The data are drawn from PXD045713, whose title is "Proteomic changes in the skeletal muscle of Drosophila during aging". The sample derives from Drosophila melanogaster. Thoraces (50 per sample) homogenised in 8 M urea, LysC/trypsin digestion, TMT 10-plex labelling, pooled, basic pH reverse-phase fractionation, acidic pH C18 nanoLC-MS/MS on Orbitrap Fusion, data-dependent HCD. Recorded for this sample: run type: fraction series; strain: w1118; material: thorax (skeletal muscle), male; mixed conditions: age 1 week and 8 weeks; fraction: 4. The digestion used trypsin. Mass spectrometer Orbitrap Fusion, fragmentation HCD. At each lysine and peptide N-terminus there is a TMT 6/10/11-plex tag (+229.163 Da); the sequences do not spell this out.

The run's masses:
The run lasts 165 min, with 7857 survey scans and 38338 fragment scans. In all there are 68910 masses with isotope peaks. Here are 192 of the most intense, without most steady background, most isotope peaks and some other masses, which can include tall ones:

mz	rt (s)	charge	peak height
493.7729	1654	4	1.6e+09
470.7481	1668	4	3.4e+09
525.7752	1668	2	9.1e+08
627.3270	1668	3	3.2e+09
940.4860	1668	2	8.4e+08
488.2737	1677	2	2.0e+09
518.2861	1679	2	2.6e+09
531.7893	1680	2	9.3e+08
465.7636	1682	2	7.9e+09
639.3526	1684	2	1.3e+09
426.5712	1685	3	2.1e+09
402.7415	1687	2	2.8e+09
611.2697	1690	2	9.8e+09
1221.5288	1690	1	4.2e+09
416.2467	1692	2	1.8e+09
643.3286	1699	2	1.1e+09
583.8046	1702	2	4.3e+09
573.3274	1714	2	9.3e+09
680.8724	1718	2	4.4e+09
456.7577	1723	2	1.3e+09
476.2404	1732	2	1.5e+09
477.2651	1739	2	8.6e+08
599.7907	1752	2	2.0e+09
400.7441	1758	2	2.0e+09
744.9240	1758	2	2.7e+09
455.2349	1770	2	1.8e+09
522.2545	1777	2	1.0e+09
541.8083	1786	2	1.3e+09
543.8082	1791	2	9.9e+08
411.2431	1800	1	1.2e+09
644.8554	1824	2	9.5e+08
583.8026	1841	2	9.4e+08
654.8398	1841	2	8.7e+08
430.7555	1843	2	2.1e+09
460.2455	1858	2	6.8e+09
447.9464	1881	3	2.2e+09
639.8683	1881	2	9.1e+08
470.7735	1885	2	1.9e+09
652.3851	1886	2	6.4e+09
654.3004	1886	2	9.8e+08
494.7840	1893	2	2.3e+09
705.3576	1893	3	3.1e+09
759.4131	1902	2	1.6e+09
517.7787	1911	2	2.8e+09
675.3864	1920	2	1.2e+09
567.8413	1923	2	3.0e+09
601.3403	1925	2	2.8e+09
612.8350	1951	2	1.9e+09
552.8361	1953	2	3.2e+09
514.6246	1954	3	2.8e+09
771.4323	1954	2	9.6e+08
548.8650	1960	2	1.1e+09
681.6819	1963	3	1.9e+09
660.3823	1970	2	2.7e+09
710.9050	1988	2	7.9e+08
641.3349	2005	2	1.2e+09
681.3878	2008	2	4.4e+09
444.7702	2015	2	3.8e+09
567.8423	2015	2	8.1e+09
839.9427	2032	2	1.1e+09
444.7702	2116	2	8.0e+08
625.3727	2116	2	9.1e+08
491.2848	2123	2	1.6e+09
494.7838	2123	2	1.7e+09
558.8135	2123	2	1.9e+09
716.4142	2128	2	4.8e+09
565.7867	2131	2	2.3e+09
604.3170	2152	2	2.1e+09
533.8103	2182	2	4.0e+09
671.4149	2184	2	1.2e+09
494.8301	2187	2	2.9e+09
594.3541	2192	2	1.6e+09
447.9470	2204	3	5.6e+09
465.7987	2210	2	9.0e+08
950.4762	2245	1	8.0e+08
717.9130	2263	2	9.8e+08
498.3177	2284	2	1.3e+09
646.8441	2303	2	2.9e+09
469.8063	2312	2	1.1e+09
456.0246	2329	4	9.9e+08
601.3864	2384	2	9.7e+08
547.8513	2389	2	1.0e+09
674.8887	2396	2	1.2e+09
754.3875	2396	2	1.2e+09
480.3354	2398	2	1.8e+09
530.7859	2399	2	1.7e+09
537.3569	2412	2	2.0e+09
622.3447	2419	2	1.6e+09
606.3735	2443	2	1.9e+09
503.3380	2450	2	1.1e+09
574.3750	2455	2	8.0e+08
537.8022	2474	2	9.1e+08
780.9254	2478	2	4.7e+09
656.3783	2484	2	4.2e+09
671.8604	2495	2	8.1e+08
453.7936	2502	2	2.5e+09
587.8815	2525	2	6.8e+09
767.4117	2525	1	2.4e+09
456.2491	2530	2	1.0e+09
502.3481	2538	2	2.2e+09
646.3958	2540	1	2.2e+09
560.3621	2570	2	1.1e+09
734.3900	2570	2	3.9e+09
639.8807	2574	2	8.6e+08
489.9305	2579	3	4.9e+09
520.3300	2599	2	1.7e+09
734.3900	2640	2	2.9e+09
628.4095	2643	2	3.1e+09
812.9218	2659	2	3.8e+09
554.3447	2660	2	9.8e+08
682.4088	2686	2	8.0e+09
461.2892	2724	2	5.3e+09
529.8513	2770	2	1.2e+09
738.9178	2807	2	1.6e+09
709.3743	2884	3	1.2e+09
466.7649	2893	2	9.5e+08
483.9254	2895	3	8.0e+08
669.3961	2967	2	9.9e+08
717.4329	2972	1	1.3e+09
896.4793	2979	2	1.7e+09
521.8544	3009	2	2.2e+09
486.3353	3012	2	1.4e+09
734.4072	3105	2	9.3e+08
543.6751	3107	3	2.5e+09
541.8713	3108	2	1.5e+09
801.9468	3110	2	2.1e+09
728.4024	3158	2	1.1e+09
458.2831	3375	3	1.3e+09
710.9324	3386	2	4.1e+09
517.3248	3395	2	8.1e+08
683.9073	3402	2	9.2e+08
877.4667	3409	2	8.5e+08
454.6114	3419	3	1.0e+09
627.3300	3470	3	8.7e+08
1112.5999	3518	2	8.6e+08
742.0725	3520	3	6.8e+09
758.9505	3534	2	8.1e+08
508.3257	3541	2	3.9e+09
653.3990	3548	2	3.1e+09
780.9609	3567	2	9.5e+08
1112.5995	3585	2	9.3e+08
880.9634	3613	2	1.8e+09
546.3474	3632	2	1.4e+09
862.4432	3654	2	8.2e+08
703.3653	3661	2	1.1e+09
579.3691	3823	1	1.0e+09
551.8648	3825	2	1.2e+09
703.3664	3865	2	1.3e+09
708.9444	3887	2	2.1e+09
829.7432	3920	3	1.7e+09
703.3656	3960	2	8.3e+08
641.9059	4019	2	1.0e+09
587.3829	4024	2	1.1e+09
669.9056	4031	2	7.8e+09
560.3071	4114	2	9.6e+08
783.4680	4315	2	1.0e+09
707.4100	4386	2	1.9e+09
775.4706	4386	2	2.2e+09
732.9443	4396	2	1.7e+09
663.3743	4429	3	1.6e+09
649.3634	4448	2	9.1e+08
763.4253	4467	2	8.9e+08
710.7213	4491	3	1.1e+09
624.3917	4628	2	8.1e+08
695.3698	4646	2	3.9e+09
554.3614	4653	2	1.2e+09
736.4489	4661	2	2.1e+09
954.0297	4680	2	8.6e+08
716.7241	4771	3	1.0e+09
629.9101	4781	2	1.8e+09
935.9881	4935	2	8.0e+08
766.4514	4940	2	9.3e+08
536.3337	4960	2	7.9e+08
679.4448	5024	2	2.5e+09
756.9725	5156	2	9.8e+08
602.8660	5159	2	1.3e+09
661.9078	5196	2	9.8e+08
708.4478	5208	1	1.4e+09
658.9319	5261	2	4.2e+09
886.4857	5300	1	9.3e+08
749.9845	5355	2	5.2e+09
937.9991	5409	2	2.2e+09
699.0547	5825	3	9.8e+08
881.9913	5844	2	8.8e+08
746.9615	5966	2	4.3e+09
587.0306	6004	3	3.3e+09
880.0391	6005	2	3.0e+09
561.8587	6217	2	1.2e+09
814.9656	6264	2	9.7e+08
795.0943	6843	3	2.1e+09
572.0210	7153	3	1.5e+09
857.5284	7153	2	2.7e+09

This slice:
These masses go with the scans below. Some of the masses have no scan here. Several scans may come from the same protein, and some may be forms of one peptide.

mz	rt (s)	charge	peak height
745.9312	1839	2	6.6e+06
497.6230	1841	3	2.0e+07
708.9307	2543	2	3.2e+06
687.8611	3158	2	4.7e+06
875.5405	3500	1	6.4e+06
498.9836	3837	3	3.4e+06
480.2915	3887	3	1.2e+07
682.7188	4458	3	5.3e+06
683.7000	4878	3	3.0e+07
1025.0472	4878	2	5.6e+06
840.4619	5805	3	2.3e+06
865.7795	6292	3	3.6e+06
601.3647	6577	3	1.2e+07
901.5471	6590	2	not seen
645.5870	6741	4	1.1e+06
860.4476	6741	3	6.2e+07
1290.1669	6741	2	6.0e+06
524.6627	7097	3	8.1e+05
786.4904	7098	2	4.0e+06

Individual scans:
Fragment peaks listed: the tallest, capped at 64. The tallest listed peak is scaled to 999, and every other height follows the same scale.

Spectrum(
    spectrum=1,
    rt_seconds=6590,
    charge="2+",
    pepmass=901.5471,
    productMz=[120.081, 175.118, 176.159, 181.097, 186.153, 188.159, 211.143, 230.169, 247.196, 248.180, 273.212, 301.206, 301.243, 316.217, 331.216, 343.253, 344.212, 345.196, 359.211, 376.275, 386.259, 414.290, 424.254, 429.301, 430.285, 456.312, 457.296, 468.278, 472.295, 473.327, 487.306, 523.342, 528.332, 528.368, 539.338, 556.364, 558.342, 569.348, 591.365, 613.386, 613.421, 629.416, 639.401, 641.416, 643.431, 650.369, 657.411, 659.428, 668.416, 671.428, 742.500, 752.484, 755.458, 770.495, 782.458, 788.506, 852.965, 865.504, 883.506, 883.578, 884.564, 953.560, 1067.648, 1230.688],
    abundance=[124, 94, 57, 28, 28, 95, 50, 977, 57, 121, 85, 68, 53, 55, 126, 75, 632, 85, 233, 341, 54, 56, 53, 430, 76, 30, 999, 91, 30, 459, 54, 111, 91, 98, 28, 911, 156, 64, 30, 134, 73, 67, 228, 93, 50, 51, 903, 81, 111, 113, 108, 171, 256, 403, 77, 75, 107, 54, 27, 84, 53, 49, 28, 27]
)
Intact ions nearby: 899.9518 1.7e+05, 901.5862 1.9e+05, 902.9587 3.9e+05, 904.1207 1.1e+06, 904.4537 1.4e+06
Assigned peaks: 376.275 y1 +K, 473.327 y2 +P, 659.428 y4 +SV, 359.211 b1 +E, 569.348 b3 +PL, 668.416 b4 +V, 782.458 b5 +N, 883.506 b6 +T, 1230.688 b9 +FIS, 641.416 y4-H2O, 331.216 a1, 120.081 imm(F), 230.169 intact tag
Possible peptides:
  EPLVNTFISVPK | 99%

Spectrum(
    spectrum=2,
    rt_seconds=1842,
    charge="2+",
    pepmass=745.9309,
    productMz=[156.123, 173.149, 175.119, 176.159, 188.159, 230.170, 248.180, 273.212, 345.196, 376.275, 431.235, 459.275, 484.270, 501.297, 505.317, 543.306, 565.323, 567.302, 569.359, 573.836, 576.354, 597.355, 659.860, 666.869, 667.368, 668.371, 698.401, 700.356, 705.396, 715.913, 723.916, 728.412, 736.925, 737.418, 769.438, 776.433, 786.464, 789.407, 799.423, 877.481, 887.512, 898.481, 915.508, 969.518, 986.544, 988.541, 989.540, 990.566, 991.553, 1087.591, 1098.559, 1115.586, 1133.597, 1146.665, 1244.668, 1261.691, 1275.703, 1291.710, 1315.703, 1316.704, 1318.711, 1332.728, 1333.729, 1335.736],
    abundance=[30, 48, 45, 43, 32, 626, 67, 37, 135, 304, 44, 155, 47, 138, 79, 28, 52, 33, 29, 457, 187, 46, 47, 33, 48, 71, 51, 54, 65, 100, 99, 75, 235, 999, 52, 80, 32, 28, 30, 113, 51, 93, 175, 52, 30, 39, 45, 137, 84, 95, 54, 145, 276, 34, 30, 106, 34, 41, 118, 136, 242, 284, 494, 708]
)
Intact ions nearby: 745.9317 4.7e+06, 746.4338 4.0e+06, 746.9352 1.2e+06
Assigned peaks: 376.275 y1 +K, 505.317 y2 +E, 576.354 y3 +A, 705.396 y4 +E, 776.433 y5 +A, 877.481 y6 +T, 990.566 y7 +L, 1146.665 y8 +R, 573.836 y8++, 345.196 b1 +D, 501.297 b2 +R, 786.464 b5 +LTA, 915.508 b6 +E, 986.544 b7 +A, 1115.586 b8 +E, 565.323 y8-NH3++, 484.270 b2-NH3, 597.355 b3-NH3, 698.401 b4-NH3, 769.438 b5-NH3, 898.481 b6-NH3, 969.518 b7-NH3, 1098.559 b8-NH3, 887.512 a6, 1087.591 a8, 736.925 parent-H2O++, 737.418 parent-NH3++, 230.170 intact tag
Possible peptides:
  DRLTAEAEK | 99%

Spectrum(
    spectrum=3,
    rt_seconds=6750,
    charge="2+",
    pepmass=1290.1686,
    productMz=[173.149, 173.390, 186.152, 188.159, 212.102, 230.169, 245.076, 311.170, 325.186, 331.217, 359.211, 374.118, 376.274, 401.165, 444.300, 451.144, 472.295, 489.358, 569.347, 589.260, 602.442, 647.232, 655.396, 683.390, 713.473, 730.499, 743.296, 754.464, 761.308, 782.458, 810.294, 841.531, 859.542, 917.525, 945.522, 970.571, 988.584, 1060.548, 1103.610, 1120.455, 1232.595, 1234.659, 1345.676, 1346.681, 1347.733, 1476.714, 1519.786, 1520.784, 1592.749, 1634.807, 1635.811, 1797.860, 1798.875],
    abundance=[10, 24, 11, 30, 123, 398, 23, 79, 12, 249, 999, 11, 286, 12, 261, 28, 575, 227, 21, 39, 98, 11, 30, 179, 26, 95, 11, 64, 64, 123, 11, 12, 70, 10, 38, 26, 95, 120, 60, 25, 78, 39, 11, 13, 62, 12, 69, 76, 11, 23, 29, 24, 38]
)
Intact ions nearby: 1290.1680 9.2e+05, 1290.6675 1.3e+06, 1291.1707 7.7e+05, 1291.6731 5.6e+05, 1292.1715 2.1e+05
Assigned peaks: 376.274 y1 +K, 489.358 y2 +L, 602.442 y3 +I, 730.499 y4 +Q, 859.542 y5 +E, 988.584 y6 +E, 1103.610 y7 +D, 1234.659 y8 +M, 1347.733 y9 +L, 1519.786 y11 +GD, 1634.807 y12 +D, 1797.860 y13 +Y, 359.211 b1 +E, 472.295 b2 +I, 569.347 b3 +P, 683.390 b4 +N, 782.458 b5 +V, 945.522 b6 +Y, 1060.548 b7 +D, 1232.595 b9 +GD, 1345.676 b10 +L, 1476.714 b11 +M, 713.473 y4-NH3, 841.531 y5-H2O, 970.571 y6-H2O, 331.217 a1, 444.300 a2, 655.396 a4, 754.464 a5, 917.525 a6, 212.102 int PN, 245.076 int DE, 311.170 int PNV, 325.186 int IPN, 374.118 int DEE, 401.165 int DGDL, 451.144 int YDGD, 589.260 int PNVYD, 230.169 intact tag, 1346.681 b10 isotope, 1520.784 y11 isotope, 1635.811 y12 isotope, 1798.875 y13 isotope
Possible peptides:
  EIPNVYDGDLMDEEQILK | 99%

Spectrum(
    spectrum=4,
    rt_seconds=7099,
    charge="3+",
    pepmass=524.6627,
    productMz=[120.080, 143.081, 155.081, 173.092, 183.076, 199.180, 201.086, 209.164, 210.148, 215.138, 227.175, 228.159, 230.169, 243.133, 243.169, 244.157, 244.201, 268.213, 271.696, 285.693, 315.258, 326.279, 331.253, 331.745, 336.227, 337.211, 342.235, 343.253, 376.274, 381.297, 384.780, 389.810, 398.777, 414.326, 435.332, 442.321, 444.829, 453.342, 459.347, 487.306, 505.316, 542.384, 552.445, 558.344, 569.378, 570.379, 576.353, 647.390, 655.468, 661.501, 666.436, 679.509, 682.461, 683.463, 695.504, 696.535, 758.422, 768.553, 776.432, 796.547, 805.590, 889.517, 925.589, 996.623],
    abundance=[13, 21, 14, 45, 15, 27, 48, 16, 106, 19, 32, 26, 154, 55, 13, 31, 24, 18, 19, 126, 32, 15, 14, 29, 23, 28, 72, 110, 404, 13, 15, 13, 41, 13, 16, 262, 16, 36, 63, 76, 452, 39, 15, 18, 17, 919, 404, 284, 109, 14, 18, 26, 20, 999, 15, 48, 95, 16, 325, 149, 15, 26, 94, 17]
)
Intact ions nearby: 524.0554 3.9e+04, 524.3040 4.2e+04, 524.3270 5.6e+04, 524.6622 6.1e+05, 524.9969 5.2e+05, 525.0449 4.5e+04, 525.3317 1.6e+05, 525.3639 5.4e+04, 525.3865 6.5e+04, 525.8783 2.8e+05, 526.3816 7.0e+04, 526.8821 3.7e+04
Assigned peaks: 376.274 y1 +K, 505.316 y2 +E, 576.353 y3 +A, 647.390 y4 +A, 776.432 y5 +E, 889.517 y6 +I, 343.253 b1 +L, 442.321 b2 +V, 570.379 b3 +Q, 683.463 b4 +L, 796.547 b5 +I, 925.589 b6 +E, 996.623 b7 +A, 487.306 y2-H2O, 244.157 y2-H2O++, 558.344 y3-H2O, 758.422 y5-H2O, 666.436 b4-NH3, 315.258 a1, 414.326 a2, 542.384 a3, 655.468 a4, 768.553 a5, 143.081 int AA, 173.092 int EA-CO, 183.076 int EA-H2O, 199.180 int LI-CO, 201.086 int EA, 215.138 int IE-CO, 227.175 int LI, 243.133 int IE, 230.169 intact tag
Possible peptides:
  LVQLIEAAEK | 99%

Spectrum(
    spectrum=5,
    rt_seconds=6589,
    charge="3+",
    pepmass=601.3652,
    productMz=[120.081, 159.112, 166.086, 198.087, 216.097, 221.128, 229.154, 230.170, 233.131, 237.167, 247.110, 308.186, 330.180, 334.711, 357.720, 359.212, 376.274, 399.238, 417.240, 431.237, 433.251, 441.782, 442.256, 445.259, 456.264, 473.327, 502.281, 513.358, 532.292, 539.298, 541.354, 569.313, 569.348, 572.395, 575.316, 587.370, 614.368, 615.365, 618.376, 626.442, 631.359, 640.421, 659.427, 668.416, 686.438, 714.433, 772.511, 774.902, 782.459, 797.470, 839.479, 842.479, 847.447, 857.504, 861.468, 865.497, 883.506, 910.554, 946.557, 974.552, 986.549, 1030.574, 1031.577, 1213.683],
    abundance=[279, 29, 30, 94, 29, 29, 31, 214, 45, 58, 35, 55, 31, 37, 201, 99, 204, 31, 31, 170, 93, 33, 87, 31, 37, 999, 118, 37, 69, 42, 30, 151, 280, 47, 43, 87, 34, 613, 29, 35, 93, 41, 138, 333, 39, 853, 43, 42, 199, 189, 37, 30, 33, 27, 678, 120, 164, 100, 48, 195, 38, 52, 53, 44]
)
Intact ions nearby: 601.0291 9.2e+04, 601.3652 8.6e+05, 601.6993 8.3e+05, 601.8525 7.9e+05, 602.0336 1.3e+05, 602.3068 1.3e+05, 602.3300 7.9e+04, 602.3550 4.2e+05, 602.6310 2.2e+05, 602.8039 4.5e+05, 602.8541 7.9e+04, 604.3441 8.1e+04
Same neutral mass as scan 1, in a different charge state and at about the same time. Recurring here: scan 1's b1, b3, b4, b5, b6, y1, y2 and y4.
Assigned peaks: 376.274 y1 +K, 473.327 y2 +P, 237.167 y2++, 572.395 y3 +V, 659.427 y4 +S, 772.511 y5 +I, 359.212 b1 +E, 456.264 b2 +P, 569.348 b3 +L, 668.416 b4 +V, 782.459 b5 +N, 883.506 b6 +T, 1030.574 b7 +F, 865.497 b6-H2O, 541.354 a3, 640.421 a4, 120.081 imm(F), 230.170 intact tag, 1031.577 b7 isotope
Possible peptides:
  EPLVNTFISVPK | 99%

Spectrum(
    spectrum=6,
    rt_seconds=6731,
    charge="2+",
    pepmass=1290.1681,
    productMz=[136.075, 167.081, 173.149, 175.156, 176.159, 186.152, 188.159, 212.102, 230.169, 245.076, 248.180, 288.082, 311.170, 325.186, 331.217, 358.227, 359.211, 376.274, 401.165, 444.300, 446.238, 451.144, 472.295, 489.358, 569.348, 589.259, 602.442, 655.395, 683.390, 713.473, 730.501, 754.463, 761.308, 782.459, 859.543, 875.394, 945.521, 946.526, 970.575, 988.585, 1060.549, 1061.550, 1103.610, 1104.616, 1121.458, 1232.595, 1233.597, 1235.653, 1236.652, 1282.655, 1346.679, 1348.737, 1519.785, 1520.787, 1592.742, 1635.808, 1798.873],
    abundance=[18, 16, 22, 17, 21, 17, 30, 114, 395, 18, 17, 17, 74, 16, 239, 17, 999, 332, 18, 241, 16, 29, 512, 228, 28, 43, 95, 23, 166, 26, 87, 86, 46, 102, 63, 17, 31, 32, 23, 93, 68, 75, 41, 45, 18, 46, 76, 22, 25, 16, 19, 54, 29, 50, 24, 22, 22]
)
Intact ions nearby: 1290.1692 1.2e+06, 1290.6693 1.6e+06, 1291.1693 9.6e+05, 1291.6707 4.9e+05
The same precursor as scan 3 and at about the same time. Shared peaks include that scan's y1, y2, y3, y4, y5, y6, y7 and y11.
Assigned peaks: 376.274 y1 +K, 489.358 y2 +L, 602.442 y3 +I, 730.501 y4 +Q, 859.543 y5 +E, 988.585 y6 +E, 1103.610 y7 +D, 1519.785 y11, 359.211 b1 +E, 472.295 b2 +I, 569.348 b3 +P, 683.390 b4 +N, 782.459 b5 +V, 945.521 b6 +Y, 1060.549 b7 +D, 1232.595 b9 +GD, 713.473 y4-NH3, 970.575 y6-H2O, 331.217 a1, 444.300 a2, 655.395 a4, 754.463 a5, 212.102 int PN, 245.076 int DE, 288.082 int DGD, 311.170 int PNV, 325.186 int IPN, 401.165 int DGDL, 451.144 int YDGD, 589.259 int PNVYD, 136.075 imm(Y), 230.169 intact tag, 946.526 b6 isotope, 1061.550 b7 isotope, 1104.616 y7 isotope, 1520.787 y11 isotope
Possible peptides:
  EIPNVYDGDLMDEEQILK | 99%

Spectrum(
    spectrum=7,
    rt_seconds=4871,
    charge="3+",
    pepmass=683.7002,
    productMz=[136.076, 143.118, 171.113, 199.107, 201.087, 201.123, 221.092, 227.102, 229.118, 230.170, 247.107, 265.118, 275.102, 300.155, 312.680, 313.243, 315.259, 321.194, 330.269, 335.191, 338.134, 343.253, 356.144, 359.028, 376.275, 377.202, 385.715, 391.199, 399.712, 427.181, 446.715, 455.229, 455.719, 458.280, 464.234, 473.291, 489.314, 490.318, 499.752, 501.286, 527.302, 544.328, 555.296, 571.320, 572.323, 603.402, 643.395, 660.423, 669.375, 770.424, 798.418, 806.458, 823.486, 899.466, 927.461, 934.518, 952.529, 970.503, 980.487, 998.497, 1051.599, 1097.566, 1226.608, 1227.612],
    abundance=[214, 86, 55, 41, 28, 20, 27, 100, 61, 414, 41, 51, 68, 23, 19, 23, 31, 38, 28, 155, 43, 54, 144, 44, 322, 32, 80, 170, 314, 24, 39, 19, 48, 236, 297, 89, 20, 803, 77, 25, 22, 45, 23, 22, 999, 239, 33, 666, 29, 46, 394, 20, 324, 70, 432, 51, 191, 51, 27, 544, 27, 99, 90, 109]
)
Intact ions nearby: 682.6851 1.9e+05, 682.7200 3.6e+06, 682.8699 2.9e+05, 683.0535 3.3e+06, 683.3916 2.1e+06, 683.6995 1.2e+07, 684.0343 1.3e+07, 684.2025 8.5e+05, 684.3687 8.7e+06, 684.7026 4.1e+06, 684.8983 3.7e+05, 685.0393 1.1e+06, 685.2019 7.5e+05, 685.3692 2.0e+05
Assigned peaks: 376.275 y1 +K, 490.318 y2 +N, 603.402 y3 +I, 660.423 y4 +G, 823.486 y5 +Y, 952.529 y6 +E, 1051.599 y7 +V, 343.253 b1 +I, 458.280 b2 +D, 572.323 b3 +N, 669.375 b4 +P, 798.418 b5 +E, 927.461 b6 +E, 998.497 b7 +A, 1097.566 b8 +V, 1226.608 b9 +E, 473.291 y2-NH3, 643.395 y4-NH3, 806.458 y5-NH3, 934.518 y6-H2O, 555.296 b3-NH3, 980.487 b7-H2O, 315.259 a1, 544.328 a3, 770.424 a5, 899.466 a6, 970.503 a7, 143.118 int AV-CO, 171.113 int AV, 199.107 int PE-CO, 201.087 int EA, 201.123 int VE-CO, 221.092 int YG, 227.102 int PE, 229.118 int VE, 300.155 int EAV, 338.134 int PEE-H2O, 356.144 int PEE, 427.181 int PEEA, 136.076 imm(Y), 230.170 intact tag, 1227.612 b9 isotope
Possible peptides:
  IDNPEEAVEYGINK | 99%

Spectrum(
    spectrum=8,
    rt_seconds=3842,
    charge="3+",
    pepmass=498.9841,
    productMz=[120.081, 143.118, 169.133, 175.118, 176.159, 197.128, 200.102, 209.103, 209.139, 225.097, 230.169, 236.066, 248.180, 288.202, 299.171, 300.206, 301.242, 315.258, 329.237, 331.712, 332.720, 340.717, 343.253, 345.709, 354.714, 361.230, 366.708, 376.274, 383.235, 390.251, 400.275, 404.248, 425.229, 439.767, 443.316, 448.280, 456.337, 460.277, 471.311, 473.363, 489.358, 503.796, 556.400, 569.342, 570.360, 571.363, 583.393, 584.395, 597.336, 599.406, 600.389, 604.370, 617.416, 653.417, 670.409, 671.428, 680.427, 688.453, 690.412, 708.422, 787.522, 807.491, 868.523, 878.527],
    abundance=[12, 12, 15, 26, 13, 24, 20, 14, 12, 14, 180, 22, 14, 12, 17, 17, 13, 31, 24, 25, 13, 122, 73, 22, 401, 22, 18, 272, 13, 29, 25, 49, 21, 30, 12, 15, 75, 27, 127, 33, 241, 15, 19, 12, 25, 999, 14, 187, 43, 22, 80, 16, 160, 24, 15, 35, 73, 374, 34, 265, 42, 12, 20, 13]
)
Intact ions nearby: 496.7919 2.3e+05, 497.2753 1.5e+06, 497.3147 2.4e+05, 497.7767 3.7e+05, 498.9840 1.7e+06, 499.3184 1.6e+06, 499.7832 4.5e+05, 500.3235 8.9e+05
Assigned peaks: 376.274 y1 +K, 489.358 y2 +L, 617.416 y3 +Q, 688.453 y4 +A, 787.522 y5 +V, 343.253 b1 +L, 456.337 b2 +I, 571.363 b3 +D, 708.422 b4 +H, 354.714 b4++, 807.491 b5 +V, 404.248 b5++, 878.527 b6 +A, 439.767 b6++, 503.796 b7++ +Q, 599.406 y3-H2O, 600.389 y3-NH3, 671.428 y4-NH3, 690.412 b4-H2O, 345.709 b4-H2O++, 315.258 a1, 680.427 a4, 200.102 int AQ, 299.171 int VAQ, 230.169 intact tag
Possible peptides:
  LIDHVAQLK | 99%

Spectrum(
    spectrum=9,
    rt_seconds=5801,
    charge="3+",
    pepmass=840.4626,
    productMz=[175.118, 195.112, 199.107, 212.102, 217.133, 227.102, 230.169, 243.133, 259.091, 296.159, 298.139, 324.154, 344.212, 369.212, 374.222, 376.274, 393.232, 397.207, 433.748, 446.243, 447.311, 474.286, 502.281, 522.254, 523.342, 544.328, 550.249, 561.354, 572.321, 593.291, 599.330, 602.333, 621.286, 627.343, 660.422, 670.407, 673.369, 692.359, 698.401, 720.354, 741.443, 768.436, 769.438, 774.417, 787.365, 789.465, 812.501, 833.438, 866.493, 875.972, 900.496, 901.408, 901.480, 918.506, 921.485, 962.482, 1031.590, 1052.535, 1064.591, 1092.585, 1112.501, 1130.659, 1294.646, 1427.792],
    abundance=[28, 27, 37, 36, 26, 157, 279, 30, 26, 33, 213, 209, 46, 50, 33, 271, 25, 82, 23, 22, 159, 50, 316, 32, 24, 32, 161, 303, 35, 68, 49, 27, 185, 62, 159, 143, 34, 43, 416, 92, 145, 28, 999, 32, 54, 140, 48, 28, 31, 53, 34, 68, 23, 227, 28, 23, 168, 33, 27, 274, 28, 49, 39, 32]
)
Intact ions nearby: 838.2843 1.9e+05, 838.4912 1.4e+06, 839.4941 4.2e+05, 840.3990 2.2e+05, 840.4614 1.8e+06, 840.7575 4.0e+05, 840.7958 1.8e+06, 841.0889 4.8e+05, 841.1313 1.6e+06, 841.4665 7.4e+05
Assigned peaks: 376.274 y1 +K, 447.311 y2 +A, 561.354 y3 +N, 660.422 y4 +V, 789.465 y5 +E, 918.506 y6 +E, 1031.590 y7 +I, 1130.659 y8 +V, 1427.792 y11 +PEA, 875.972 y14++ +PPE, 673.369 y17+++ +PVA, 374.222 b2 +GS, 502.281 b3 +Q, 599.330 b4 +P, 698.401 b5 +V, 769.438 b6 +A, 866.493 b7 +P, 1092.585 b9 +PE, 544.328 y3-NH3, 900.496 y6-H2O, 901.480 y6-NH3, 474.286 a3, 670.407 a5, 741.443 a6, 1064.591 a9, 195.112 int PP, 199.107 int PE-CO, 227.102 int PE, 243.133 int IE, 259.091 int EE, 298.139 int PEA, 324.154 int PPE, 397.207 int PEAV, 550.249 int PPEPE, 621.286 int PPEPEA, 230.169 intact tag
Possible peptides:
  GSQPVAPPEPEAVIEEVNAK | 99%

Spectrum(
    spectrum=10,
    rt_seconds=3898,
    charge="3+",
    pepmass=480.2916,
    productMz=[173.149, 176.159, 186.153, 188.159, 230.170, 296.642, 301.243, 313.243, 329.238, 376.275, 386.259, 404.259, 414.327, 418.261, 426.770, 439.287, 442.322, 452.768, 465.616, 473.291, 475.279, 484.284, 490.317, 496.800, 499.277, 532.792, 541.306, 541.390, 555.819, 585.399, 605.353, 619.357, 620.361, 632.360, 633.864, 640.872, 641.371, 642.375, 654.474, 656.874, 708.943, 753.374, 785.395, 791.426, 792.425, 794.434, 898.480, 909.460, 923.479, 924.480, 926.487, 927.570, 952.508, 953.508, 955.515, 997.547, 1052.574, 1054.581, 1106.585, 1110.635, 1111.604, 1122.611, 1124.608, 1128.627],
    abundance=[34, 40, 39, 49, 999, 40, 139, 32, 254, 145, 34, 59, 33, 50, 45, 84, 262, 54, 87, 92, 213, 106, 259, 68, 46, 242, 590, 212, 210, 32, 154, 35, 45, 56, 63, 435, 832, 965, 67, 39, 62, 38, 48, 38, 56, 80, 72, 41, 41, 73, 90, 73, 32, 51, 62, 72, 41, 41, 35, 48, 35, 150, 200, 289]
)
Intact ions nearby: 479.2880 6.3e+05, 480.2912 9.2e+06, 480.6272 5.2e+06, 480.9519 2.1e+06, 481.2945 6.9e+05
Assigned peaks: no assignments
Possible peptides: unidentified

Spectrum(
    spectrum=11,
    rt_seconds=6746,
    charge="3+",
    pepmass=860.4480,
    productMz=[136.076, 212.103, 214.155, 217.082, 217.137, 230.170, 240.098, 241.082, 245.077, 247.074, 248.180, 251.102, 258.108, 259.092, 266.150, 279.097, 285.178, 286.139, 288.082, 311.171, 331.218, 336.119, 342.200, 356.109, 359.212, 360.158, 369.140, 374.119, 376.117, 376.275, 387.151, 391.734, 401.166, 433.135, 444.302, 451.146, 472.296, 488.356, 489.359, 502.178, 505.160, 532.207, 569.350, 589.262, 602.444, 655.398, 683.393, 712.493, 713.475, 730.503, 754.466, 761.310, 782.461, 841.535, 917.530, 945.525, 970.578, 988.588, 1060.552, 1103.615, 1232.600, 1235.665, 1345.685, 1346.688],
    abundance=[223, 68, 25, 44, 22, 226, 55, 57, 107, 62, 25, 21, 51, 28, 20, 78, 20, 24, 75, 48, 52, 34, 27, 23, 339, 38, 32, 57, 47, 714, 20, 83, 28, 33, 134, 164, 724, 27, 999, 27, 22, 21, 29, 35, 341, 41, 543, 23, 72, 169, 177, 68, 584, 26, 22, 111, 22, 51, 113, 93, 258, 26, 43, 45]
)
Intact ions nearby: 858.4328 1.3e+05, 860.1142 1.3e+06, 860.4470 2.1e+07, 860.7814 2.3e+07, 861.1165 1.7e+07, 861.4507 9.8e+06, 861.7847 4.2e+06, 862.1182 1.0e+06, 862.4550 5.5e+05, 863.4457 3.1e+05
The same neutral mass as scan 3, in a different charge state and at about the same time. Shared peaks include that scan's b9, b10, y1, y2, y3, y4, y6 and y7.
Assigned peaks: 376.275 y1 +K, 489.359 y2 +L, 602.444 y3 +I, 730.503 y4 +Q, 988.588 y6 +EE, 1103.615 y7 +D, 359.212 b1 +E, 472.296 b2 +I, 569.350 b3 +P, 683.393 b4 +N, 782.461 b5 +V, 945.525 b6 +Y, 1060.552 b7 +D, 1232.600 b9 +GD, 1345.685 b10 +L, 712.493 y4-H2O, 713.475 y4-NH3, 841.535 y5-H2O, 970.578 y6-H2O, 331.218 a1, 444.302 a2, 655.398 a4, 754.466 a5, 917.530 a6, 212.103 int PN, 217.082 int DE-CO, 240.098 int EQ-H2O, 241.082 int EE-H2O, 245.077 int DE, 247.074 int MD, 251.102 int YD-CO, 258.108 int EQ, 259.092 int EE, 279.097 int YD, 286.139 int GDL, 288.082 int DGD, 311.171 int PNV, 336.119 int YDG, 356.109 int DEE-H2O, 360.158 int DLM, 369.140 int EEQ-H2O, 374.119 int DEE, 376.117 int MDE, 387.151 int EEQ, 401.166 int DGDL, 451.146 int YDGD, 502.178 int DEEQ, 505.160 int MDEE, 589.262 int PNVYD, 136.076 imm(Y), 230.170 intact tag, 1346.688 b10 isotope
Possible peptides:
  EIPNVYDGDLMDEEQILK | 99%

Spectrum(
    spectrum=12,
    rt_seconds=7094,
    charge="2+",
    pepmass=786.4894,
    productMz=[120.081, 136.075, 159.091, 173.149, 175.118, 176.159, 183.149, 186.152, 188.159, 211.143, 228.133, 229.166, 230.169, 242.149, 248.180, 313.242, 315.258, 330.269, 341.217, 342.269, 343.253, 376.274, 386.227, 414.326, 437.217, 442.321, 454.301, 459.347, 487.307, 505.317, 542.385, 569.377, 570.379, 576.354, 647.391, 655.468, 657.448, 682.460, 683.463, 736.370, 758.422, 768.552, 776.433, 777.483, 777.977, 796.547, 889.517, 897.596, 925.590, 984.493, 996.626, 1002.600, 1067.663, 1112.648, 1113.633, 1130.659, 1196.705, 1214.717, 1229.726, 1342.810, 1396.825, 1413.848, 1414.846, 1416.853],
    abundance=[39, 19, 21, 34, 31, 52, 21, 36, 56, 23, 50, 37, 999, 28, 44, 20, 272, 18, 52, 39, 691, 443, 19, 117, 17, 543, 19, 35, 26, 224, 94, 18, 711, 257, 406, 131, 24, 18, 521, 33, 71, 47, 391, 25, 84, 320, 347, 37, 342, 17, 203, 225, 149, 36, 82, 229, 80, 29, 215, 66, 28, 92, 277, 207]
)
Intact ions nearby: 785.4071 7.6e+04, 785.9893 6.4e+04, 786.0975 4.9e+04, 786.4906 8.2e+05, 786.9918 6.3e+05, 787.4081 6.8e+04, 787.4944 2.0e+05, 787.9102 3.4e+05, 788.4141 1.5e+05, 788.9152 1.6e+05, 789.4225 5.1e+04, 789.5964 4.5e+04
Same neutral mass as scan 4, in a different charge state and at about the same time. Recurring here: scan 4's b6, b7, y1, y2, y3, y4, y5 and y6.
Assigned peaks: 376.274 y1 +K, 505.317 y2 +E, 576.354 y3 +A, 647.391 y4 +A, 776.433 y5 +E, 889.517 y6 +I, 1002.600 y7 +L, 1130.659 y8 +Q, 1229.726 y9 +V, 343.253 b1 +L, 442.321 b2 +V, 570.379 b3 +Q, 683.463 b4 +L, 796.547 b5 +I, 925.590 b6 +E, 996.626 b7 +A, 1067.663 b8 +A, 1196.705 b9 +E, 487.307 y2-H2O, 758.422 y5-H2O, 1112.648 y8-H2O, 1113.633 y8-NH3, 315.258 a1, 414.326 a2, 542.385 a3, 655.468 a4, 768.552 a5, 897.596 a6, 777.483 parent-H2O++, 777.977 parent-NH3++, 228.133 int VQ, 242.149 int QL, 341.217 int VQL, 454.301 int VQLI, 230.169 intact tag
Possible peptides:
  LVQLIEAAEK | 99%

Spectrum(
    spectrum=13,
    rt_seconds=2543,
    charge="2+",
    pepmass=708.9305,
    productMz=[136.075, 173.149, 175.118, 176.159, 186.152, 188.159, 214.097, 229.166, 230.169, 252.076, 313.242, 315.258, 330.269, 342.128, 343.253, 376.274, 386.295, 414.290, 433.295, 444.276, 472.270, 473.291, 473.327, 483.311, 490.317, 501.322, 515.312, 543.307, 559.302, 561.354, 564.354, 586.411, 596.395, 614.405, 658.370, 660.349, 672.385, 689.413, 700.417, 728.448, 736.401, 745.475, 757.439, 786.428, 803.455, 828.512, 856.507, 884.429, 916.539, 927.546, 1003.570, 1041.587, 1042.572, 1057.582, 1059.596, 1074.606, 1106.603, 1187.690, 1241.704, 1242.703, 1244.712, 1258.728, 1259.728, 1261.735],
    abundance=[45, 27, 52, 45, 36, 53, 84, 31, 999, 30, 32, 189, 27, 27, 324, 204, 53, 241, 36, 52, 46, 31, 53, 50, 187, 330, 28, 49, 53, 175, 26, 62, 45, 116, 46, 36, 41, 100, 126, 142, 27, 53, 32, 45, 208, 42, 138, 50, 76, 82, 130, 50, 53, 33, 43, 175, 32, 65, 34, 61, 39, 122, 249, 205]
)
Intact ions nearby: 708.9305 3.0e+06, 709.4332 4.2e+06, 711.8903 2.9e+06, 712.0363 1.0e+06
Assigned peaks: 376.274 y1 +K, 490.317 y2 +N, 561.354 y3 +A, 689.413 y4 +Q, 803.455 y5 +N, 916.539 y6 +I, 1003.570 y7 +S, 1074.606 y8 +A, 343.253 b1 +L, 414.290 b2 +A, 501.322 b3 +S, 614.405 b4 +I, 728.448 b5 +N, 856.507 b6 +Q, 927.546 b7 +A, 1041.587 b8 +N, 473.291 y2-NH3, 672.385 y4-NH3, 786.428 y5-NH3, 1057.582 y8-NH3, 483.311 b3-H2O, 596.395 b4-H2O, 315.258 a1, 386.295 a2, 473.327 a3, 586.411 a4, 828.512 a6, 700.417 parent-NH3++, 230.169 intact tag
Possible peptides:
  LASINQANK | 99%

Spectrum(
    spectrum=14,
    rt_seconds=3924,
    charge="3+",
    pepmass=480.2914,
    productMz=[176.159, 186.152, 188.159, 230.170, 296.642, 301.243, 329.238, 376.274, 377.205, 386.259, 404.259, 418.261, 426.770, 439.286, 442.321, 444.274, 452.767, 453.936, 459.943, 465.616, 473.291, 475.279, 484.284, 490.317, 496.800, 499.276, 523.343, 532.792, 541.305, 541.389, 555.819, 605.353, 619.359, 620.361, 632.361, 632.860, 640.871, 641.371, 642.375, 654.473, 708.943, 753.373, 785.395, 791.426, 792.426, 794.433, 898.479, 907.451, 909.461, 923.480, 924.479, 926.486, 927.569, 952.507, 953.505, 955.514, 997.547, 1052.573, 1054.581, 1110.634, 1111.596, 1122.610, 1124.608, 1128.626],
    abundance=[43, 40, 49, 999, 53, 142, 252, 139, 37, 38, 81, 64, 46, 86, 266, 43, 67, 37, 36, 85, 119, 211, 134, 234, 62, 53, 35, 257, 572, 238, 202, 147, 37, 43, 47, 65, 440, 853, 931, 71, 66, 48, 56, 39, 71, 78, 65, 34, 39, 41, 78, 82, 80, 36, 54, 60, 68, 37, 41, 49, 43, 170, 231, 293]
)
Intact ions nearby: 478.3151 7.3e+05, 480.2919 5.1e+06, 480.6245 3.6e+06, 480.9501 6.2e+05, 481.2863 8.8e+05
Assigned peaks: no assignments
Possible peptides: no confident match

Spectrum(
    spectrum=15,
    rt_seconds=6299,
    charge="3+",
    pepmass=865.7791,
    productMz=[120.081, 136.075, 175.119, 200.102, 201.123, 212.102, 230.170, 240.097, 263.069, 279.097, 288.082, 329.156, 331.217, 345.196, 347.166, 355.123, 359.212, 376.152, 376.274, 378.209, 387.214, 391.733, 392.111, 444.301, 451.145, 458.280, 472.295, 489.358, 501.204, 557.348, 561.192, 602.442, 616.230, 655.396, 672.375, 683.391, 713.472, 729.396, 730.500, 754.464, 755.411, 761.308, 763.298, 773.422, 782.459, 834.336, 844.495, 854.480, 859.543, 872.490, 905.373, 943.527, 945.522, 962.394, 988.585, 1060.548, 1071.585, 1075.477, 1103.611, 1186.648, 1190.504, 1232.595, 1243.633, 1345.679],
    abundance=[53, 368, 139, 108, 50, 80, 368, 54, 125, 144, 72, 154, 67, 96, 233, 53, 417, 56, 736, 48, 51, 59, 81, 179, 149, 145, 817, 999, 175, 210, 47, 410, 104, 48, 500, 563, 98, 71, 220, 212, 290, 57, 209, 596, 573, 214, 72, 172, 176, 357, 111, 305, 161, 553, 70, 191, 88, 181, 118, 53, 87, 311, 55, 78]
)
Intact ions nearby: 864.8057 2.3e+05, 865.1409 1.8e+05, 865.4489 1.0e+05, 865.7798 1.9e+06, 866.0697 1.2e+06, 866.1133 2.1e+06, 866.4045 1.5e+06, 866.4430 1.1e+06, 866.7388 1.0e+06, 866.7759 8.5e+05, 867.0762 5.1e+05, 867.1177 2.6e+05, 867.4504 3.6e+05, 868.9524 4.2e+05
Relative to scan 3, this peptide measures about 15.99 Da heavier. The peaks in common include that scan's b10, y1, y2, y3, y4, y5, y6 and y7.
Assigned peaks: 376.274 y1 +K, 489.358 y2 +L, 602.442 y3 +I, 730.500 y4 +Q, 859.543 y5 +E, 988.585 y6 +E, 1103.611 y7 +D, 359.212 b1 +E, 472.295 b2 +I, 683.391 b4 +PN, 782.459 b5 +V, 945.522 b6 +Y, 1060.548 b7 +D, 1232.595 b9 +GD, 1345.679 b10 +L, 713.472 y4-NH3, 1186.648 y8-CH4SO, 331.217 a1, 444.301 a2, 655.396 a4, 754.464 a5, 212.102 int PN, 263.069 int M[Oxidation]D, 279.097 int YD, 288.082 int DGD, 376.152 int DLM[Oxidation], 392.111 int M[Oxidation]DE, 451.145 int YDGD, 136.075 imm(Y), 230.170 intact tag
Possible peptides:
  EIPNVYDGDLM[Oxidation]DEEQILK | 99%

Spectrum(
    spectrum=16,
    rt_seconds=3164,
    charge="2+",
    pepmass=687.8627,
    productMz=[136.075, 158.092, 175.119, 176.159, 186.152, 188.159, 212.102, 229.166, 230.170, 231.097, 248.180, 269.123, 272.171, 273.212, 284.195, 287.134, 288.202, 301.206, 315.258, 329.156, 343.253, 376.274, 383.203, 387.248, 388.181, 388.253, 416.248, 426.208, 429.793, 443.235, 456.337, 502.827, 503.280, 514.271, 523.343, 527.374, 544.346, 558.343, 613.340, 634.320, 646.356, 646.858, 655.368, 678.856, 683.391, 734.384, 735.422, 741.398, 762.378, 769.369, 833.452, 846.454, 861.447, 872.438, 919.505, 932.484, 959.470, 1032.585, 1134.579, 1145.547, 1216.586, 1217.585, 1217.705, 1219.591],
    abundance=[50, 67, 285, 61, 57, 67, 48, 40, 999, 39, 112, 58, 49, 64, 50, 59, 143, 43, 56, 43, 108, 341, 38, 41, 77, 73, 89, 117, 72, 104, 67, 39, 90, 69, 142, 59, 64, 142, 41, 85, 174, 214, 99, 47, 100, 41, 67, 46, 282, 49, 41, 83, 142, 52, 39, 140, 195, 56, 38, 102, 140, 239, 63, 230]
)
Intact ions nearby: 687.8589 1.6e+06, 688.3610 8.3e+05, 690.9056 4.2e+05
Assigned peaks: 175.119 y1 +R, 443.235 y4 +PNG, 514.271 y5 +A, 613.340 y6 +V, 741.398 y7 +Q, 872.438 y8 +M, 959.470 y9 +S, 416.248 b1 +W, 503.280 b2 +S, 634.320 b3 +M, 762.378 b4 +Q, 861.447 b5 +V, 932.484 b6 +A, 158.092 y1-NH3, 329.156 y3-NH3, 426.208 y4-NH3, 388.253 a1, 734.384 a4, 833.452 a5, 678.856 parent-H2O++, 269.123 int PNG, 230.170 intact tag
Possible peptides:
  WSMQVAPNGR | 99%

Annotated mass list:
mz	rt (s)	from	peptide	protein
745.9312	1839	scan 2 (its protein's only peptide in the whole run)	DRLTAEAEK	CG45076 (rests on one peptide)
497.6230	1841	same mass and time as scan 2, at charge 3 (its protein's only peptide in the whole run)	DRLTAEAEK	CG45076 (rests on one peptide)
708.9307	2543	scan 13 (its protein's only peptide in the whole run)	LASINQANK	MED4 (rests on one peptide)
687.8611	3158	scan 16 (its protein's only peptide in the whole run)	WSMQVAPNGR	Nedd4 (rests on one peptide)
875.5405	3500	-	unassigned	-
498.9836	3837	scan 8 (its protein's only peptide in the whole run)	LIDHVAQLK	Atg16 (rests on one peptide)
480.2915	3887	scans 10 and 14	unassigned	-
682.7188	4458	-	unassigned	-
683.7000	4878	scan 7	IDNPEEAVEYGINK	hlk
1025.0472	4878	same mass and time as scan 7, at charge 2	IDNPEEAVEYGINK	hlk
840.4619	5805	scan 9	GSQPVAPPEPEAVIEEVNAK	hlk
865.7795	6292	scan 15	EIPNVYDGDLM[Oxidation]DEEQILK	hlk
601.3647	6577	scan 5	EPLVNTFISVPK	Trs31
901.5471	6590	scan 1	EPLVNTFISVPK	Trs31
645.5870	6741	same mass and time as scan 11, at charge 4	EIPNVYDGDLMDEEQILK	hlk
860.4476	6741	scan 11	EIPNVYDGDLMDEEQILK	hlk
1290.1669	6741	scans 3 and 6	EIPNVYDGDLMDEEQILK	hlk
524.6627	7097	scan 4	LVQLIEAAEK	Glycerol kinase 5 (Q9VZV9)
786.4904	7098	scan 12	LVQLIEAAEK	Glycerol kinase 5 (Q9VZV9)

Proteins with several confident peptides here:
- Scans 3, 6, 7, 9, 11 and 15: 3 peptides of Hulk, isoform F (hlk, E1JGY6). These scans cover residues 36-55, 355-372 and 437-450 of its 1786 residues.